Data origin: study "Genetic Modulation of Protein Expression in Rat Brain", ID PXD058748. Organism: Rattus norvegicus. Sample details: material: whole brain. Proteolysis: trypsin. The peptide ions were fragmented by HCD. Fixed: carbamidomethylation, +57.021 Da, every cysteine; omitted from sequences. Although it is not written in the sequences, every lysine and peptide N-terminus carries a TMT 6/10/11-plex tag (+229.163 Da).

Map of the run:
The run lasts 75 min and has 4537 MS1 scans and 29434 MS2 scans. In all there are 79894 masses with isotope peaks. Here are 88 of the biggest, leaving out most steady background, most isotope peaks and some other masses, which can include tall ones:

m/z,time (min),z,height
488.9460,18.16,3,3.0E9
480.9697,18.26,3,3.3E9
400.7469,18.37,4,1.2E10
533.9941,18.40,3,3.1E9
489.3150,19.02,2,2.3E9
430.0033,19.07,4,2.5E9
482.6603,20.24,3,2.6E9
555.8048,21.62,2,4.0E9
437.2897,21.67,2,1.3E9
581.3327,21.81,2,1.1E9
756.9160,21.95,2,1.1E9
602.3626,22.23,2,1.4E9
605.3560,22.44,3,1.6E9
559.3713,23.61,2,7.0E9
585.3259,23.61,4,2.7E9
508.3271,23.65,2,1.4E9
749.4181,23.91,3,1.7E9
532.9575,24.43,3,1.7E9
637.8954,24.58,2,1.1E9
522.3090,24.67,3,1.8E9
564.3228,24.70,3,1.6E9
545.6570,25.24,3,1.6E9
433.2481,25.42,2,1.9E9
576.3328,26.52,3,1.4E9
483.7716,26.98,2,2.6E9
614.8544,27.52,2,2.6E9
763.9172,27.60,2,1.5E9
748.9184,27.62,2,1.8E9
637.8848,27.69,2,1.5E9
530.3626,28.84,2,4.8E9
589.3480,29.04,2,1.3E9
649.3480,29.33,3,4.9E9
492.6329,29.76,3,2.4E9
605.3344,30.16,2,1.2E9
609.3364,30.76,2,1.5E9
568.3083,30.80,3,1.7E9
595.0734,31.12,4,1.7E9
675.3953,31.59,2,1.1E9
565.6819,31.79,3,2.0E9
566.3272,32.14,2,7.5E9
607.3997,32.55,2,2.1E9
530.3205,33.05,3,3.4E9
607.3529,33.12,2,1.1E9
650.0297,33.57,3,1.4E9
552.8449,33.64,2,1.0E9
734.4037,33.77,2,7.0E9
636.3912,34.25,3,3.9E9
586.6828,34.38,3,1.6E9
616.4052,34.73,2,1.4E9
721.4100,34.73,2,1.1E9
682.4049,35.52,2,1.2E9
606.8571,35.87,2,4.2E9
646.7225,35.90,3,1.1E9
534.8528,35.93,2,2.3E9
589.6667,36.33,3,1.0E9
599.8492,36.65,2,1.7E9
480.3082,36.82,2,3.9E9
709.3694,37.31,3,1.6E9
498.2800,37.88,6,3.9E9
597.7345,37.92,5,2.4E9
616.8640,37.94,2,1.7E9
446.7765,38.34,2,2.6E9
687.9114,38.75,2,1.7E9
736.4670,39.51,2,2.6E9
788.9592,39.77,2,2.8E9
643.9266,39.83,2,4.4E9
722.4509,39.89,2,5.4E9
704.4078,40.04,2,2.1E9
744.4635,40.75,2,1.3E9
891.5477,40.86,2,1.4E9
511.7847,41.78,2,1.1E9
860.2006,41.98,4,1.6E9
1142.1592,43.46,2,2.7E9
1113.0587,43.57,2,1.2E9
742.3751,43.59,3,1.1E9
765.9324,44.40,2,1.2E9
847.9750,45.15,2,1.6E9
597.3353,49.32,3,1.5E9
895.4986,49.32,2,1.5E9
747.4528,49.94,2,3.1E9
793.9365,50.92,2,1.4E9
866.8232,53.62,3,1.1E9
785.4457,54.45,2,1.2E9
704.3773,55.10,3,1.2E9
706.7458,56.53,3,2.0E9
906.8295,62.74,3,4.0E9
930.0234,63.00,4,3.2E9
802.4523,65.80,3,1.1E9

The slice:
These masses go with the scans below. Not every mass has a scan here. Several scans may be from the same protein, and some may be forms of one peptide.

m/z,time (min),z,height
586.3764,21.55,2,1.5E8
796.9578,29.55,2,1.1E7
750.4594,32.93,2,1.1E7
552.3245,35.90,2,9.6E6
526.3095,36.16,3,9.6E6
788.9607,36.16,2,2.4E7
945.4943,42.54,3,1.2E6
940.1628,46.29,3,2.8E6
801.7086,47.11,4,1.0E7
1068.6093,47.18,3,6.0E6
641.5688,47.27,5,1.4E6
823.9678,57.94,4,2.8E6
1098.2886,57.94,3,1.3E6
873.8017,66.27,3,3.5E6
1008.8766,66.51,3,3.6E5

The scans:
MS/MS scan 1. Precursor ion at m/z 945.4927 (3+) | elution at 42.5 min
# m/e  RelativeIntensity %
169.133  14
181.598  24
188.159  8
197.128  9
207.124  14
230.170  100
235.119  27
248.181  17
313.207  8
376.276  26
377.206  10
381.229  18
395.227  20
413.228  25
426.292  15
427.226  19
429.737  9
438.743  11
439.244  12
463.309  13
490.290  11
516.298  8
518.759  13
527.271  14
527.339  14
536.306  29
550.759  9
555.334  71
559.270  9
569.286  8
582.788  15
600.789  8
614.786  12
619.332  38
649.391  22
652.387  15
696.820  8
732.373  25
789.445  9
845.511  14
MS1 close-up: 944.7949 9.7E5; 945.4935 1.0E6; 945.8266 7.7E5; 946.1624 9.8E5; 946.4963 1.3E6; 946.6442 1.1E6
Peptide: M[+15.9949]LEPHSCQYILGVESPVICK [very strong]
Ions assigned: 230.170 is cleaved tag; 376.276 is y1+; 377.206 is b1+; 426.292 is b2-CH4SO+; 427.226 is b5++; 490.290 is b2+; 536.306 is y2+; 550.759 is b7++; 555.334 is b3-CH4SO+; 614.786 is b8++; 619.332 is b3+; 649.391 is y3+; 652.387 is b4-CH4SO+; 789.445 is b5-CH4SO+; 845.511 is y5+

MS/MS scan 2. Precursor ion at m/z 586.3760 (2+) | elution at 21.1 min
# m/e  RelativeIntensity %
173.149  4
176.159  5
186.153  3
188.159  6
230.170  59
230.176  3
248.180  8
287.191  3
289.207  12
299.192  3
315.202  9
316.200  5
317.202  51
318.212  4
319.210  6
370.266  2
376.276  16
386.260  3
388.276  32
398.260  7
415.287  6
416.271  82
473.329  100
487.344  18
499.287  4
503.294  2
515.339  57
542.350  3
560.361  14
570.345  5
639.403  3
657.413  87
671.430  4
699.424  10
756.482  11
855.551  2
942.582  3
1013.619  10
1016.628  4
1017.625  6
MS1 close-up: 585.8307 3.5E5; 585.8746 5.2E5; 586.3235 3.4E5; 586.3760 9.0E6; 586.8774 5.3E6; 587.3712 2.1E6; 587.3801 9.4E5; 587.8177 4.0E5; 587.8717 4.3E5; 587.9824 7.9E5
Peptide: TLAPSPK [weak]
Ions assigned: 230.170 is cleaved tag; 376.276 is y1+; 473.329 is y2+; 487.344 is a3+; 515.339 is b3+; 542.350 is y3-H2O+; 560.361 is y3+; 639.403 is y4-H2O+; 657.413 is y4+; 671.430 is a5+; 699.424 is b5+

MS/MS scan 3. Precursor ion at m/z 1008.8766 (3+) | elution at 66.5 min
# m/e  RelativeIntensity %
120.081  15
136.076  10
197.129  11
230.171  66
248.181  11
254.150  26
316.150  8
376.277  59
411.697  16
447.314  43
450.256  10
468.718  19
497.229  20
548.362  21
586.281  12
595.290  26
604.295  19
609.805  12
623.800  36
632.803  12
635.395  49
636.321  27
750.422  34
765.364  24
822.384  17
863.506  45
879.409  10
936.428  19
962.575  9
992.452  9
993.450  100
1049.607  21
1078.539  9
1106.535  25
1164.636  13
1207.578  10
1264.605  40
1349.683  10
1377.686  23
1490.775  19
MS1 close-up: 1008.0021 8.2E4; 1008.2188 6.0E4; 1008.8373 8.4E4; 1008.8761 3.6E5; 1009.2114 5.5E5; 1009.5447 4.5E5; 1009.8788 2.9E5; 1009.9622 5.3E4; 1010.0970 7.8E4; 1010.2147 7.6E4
Peptide: GYGEEGGGGLTGLLVGTLDSVLDSTAK [very strong]
Ions assigned: 136.076 is imm. Y; 230.171 is cleaved tag; 316.150 is internal LDS; 376.277 is y1+; 447.314 is y2+; 450.256 is b2+; 548.362 is y3+; 635.395 is y4+; 636.321 is b4+; 750.422 is y5+; 765.364 is b5+; 822.384 is b6+; 863.506 is y6+; 879.409 is b7+; 936.428 is b8+; 962.575 is y7+; 993.450 is b9+; 1049.607 is y8+; 1078.539 is a10+; 1106.535 is b10+; 1164.636 is y9+; 1207.578 is b11+; 1264.605 is b12+; 1377.686 is b13+; 1490.775 is b14+

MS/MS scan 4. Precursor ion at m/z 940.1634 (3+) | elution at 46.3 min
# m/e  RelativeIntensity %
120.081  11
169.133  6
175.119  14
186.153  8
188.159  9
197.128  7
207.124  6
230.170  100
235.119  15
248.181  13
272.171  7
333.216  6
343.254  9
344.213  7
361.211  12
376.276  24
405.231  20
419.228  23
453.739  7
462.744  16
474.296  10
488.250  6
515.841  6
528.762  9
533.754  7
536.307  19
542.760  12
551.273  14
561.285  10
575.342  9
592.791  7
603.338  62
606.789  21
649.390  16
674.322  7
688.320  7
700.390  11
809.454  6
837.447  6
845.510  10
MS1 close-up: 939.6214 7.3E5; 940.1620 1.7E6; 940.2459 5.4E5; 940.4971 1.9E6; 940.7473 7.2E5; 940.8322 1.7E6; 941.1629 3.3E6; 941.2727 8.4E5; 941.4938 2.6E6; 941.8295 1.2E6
Against scan 1, the neutral mass is about 15.99 Da lighter. Shared peaks include scan 1's y1+, y2+, y3+ and y5+. Moved by the same mass, divided by the ion's charge: that scan's b1+ to 361.211, b2+ to 474.296, b3+ to 603.338, b5++ to 419.228, b7++ to 542.760.
Peptide: MLEPHSCQYILGVESPVICK [very strong]
Ions assigned: 169.133 is internal PV-CO; 197.128 is internal PV; 207.124 is internal PH-CO; 230.170 is cleaved tag; 235.119 is internal PH; 333.216 is a1+; 361.211 is b1+; 376.276 is y1+; 419.228 is b5++; 453.739 is b6-H2O++; 462.744 is b6++; 474.296 is b2+; 533.754 is b7-H2O++; 536.307 is y2+; 542.760 is b7++; 575.342 is a3+; 603.338 is b3+; 606.789 is b8++; 649.390 is y3+; 688.320 is b9++; 700.390 is b4+; 809.454 is a5+; 837.447 is b5+; 845.510 is y5+

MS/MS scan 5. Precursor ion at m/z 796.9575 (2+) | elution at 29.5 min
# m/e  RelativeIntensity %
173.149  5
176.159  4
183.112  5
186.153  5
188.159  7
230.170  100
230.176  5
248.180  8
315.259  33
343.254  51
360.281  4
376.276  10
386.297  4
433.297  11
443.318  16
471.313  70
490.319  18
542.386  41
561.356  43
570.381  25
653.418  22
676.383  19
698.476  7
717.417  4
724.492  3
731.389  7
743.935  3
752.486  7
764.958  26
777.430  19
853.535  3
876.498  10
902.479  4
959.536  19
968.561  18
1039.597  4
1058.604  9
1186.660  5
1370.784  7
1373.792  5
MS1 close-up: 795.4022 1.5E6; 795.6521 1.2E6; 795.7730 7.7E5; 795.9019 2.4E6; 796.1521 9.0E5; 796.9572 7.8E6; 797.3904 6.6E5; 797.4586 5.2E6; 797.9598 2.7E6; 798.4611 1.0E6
Peptide: LQVM[+15.9949]VTDAGGK [very strong]
Ions assigned: 230.170 is cleaved tag; 315.259 is a1+; 343.254 is b1+; 376.276 is y1+; 433.297 is y2+; 443.318 is a2+; 471.313 is b2+; 490.319 is y3+; 542.386 is a3+; 561.356 is y4+; 570.381 is b3+; 653.418 is b4-CH4SO+; 676.383 is y5+; 717.417 is b4+; 752.486 is b5-CH4SO+; 764.958 is prec-CH4SO++; 777.430 is y6+; 853.535 is b6-CH4SO+; 876.498 is y7+; 959.536 is y8-CH4SO+; 968.561 is b7-CH4SO+; 1039.597 is b8-CH4SO+; 1058.604 is y9-CH4SO+; 1186.660 is y10-CH4SO+

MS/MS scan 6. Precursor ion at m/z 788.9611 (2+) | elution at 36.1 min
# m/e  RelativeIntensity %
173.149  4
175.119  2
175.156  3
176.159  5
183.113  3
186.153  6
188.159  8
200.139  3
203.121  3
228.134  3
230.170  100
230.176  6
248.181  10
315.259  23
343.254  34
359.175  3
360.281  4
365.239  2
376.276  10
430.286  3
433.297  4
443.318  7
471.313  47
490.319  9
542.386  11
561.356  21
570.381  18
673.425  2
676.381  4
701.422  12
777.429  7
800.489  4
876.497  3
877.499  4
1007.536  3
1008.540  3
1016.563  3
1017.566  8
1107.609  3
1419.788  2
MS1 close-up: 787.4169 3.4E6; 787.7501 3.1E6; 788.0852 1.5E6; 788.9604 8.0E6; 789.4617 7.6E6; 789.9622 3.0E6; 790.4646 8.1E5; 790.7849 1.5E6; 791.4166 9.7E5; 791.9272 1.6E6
Against scan 5, this peptide measures about 15.99 Da lighter. Shared peaks include scan 5's b3+, y1+, y2+, y3+, y4+, y5+, y6+ and y7+. Moved by the same mass: scan 5's b4+ to 701.422.
Peptide: LQVMVTDAGGK [very strong]
Ions assigned: 200.139 is internal QV-CO; 228.134 is internal QV; 230.170 is cleaved tag; 315.259 is a1+; 343.254 is b1+; 359.175 is internal QVM; 376.276 is y1+; 433.297 is y2+; 443.318 is a2+; 471.313 is b2+; 490.319 is y3+; 542.386 is a3+; 561.356 is y4+; 570.381 is b3+; 673.425 is a4+; 676.381 is y5+; 701.422 is b4+; 777.429 is y6+; 800.489 is b5+; 876.497 is y7+; 1007.536 is y8+; 1008.540 is y8+ 13C; 1016.563 is b7+

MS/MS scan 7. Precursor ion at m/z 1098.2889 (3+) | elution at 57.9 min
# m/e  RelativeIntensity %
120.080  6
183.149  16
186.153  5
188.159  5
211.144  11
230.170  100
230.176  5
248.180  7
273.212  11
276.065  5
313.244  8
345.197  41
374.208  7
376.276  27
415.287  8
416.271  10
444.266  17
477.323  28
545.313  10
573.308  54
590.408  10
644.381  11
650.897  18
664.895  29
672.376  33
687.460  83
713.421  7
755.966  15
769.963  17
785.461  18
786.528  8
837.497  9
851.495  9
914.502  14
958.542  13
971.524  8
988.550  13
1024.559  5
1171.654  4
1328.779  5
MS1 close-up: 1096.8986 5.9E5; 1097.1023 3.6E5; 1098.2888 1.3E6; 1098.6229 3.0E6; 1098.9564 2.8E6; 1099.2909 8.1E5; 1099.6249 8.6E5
Peptide: DVEVLEGKPIYVDCFGNLVPLTK [very strong]
Ions assigned: 120.080 is imm. F; 183.149 is internal PI-CO; 211.144 is internal PI; 230.170 is cleaved tag; 276.065 is internal DC; 345.197 is b1+; 374.208 is internal PIY; 376.276 is y1+; 415.287 is internal GK; 416.271 is a2+; 444.266 is b2+; 477.323 is y2+; 545.313 is a3+; 573.308 is b3+; 590.408 is y3+; 644.381 is a4+; 664.895 is b8++; 672.376 is b4+; 687.460 is y4+; 713.421 is b9++; 769.963 is b10++; 785.461 is b5+; 786.528 is y5+; 851.495 is b11++; 914.502 is b6+; 958.542 is b13++; 971.524 is b7+; 1328.779 is b8+

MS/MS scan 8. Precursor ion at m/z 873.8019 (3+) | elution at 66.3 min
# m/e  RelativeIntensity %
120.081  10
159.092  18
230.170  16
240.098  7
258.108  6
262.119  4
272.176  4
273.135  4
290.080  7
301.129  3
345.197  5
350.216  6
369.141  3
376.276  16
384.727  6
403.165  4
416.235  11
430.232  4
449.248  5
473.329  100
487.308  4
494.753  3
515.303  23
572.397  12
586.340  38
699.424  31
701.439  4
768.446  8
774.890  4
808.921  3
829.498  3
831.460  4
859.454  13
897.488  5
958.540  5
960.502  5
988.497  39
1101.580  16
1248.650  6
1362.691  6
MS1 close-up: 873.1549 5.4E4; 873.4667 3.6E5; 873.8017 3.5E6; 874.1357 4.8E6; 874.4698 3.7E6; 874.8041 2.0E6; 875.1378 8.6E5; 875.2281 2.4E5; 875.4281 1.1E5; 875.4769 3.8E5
Peptide: DAVALCELFNWLEQEVPK [very strong]
Ions assigned: 120.081 is imm. F; 159.092 is imm. W; 230.170 is cleaved tag; 240.098 is internal EQ-H2O; 258.108 is internal EQ; 262.119 is internal FN; 273.135 is internal NW-CO; 290.080 is internal CE; 301.129 is internal NW; 345.197 is b1+; 376.276 is y1+; 403.165 is internal LCE; 416.235 is b2+; 473.329 is y2+; 487.308 is a3+; 515.303 is b3+; 572.397 is y3+; 586.340 is b4+; 699.424 is b5+; 701.439 is y4+; 829.498 is y5+; 831.460 is a6+; 859.454 is b6+; 958.540 is y6+; 960.502 is a7+; 988.497 is b7+; 1101.580 is b8+; 1248.650 is b9+; 1362.691 is b10+

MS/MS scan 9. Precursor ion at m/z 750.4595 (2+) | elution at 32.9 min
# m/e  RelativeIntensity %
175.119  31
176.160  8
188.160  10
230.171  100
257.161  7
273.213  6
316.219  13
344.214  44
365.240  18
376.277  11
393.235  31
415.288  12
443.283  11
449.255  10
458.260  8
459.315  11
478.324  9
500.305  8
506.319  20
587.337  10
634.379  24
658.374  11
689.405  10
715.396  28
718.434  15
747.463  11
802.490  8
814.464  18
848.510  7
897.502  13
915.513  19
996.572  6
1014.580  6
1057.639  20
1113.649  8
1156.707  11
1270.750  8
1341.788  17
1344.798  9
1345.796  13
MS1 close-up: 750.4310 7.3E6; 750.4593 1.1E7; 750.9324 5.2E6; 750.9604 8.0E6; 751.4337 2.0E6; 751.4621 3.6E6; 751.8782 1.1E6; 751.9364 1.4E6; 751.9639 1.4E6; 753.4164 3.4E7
Peptide: NVGSAGVTVVIVR [very strong]
Ions assigned: 175.119 is y1+; 230.171 is cleaved tag; 257.161 is y2-NH3+; 316.219 is a1+; 344.214 is b1+; 415.288 is a2+; 443.283 is b2+; 500.305 is b3+; 587.337 is b4+; 658.374 is b5+; 715.396 is b6+; 814.464 is b7+; 897.502 is b8-H2O+; 915.513 is b8+; 996.572 is b9-H2O+; 1014.580 is b9+; 1057.639 is y11+; 1113.649 is b10+; 1156.707 is y12+

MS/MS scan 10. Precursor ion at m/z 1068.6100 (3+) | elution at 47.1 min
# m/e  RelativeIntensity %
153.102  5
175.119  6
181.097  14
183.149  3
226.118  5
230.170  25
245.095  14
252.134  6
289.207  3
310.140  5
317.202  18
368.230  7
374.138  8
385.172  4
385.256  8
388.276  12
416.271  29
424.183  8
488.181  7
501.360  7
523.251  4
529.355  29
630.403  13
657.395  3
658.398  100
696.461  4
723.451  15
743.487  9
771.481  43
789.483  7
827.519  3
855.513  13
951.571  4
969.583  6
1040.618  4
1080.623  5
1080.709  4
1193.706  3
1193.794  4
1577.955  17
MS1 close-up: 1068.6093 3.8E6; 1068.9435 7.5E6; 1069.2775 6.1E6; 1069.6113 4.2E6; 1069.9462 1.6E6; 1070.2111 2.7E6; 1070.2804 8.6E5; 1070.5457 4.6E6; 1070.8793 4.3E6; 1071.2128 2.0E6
Peptide: SVIEIPTAPM[+15.9949]ENVPSAEIKPQIPIR [very strong]
Ions assigned: 175.119 is y1+; 226.118 is internal PQ; 230.170 is cleaved tag; 245.095 is internal PM[+15.9949]; 289.207 is a1+; 317.202 is b1+; 368.230 is y3-NH3+; 374.138 is internal PM[+15.9949]E; 385.172 is internal PSAE; 385.256 is y3+; 388.276 is a2+; 416.271 is b2+; 488.181 is internal PM[+15.9949]EN; 501.360 is a3+; 529.355 is b3+; 630.403 is a4+; 658.398 is b4+; 696.461 is internal IKPQ; 723.451 is y6+; 743.487 is a5+; 771.481 is b5+; 789.483 is y12++; 855.513 is internal PSAEIK; 951.571 is b7-H2O+; 969.583 is b7+; 1040.618 is b8+; 1080.709 is y7+; 1193.794 is y8+; 1577.955 is y12+

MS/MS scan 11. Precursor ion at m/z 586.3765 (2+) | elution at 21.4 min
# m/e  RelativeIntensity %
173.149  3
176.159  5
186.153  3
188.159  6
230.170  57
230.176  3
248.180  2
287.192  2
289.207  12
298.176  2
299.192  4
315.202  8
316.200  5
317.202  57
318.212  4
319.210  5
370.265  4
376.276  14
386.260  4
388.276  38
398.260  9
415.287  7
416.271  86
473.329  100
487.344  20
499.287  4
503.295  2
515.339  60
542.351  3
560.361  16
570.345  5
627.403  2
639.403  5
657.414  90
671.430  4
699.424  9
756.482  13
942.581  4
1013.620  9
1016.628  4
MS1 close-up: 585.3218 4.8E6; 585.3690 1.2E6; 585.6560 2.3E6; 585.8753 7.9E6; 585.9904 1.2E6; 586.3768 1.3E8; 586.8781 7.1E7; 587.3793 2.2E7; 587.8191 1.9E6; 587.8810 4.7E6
Peptide: TLAPSPK [weak]
Ions assigned: 230.170 is cleaved tag; 376.276 is y1+; 473.329 is y2+; 487.344 is a3+; 515.339 is b3+; 542.351 is y3-H2O+; 560.361 is y3+; 639.403 is y4-H2O+; 657.414 is y4+; 671.430 is a5+; 699.424 is b5+

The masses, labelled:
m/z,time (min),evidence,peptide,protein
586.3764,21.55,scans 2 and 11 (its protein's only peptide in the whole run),TLAPSPK (uncertain),"Bub1, if the peptide is right (rests on one peptide)"
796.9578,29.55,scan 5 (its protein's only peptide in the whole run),LQVM[+15.9949]VTDAGGK,Tln2 (rests on one peptide)
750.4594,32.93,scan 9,NVGSAGVTVVIVR,Psat1
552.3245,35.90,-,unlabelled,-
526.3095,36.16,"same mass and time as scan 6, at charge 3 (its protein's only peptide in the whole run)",LQVMVTDAGGK,Tln2 (rests on one peptide)
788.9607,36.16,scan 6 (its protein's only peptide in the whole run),LQVMVTDAGGK,Tln2 (rests on one peptide)
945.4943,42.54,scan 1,M[+15.9949]LEPHSCQYILGVESPVICK,Erlec1
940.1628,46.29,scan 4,MLEPHSCQYILGVESPVICK,Erlec1
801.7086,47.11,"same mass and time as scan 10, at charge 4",SVIEIPTAPM[+15.9949]ENVPSAEIKPQIPIR,Ank2
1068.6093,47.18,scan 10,SVIEIPTAPM[+15.9949]ENVPSAEIKPQIPIR,Ank2
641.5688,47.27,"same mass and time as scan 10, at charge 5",SVIEIPTAPM[+15.9949]ENVPSAEIKPQIPIR,Ank2
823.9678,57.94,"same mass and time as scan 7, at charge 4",DVEVLEGKPIYVDCFGNLVPLTK,Ank2
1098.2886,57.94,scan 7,DVEVLEGKPIYVDCFGNLVPLTK,Ank2
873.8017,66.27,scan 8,DAVALCELFNWLEQEVPK,Xpnpep1
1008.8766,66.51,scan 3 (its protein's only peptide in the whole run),GYGEEGGGGLTGLLVGTLDSVLDSTAK,Tbc1d8b (rests on one peptide)

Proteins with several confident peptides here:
- Scans 7 and 10: 2 peptides of Ankyrin 2 (Ank2, A0A0G2KAS9). These scans cover residues 1387-1409 and 3290-3314 of its 4013 residues.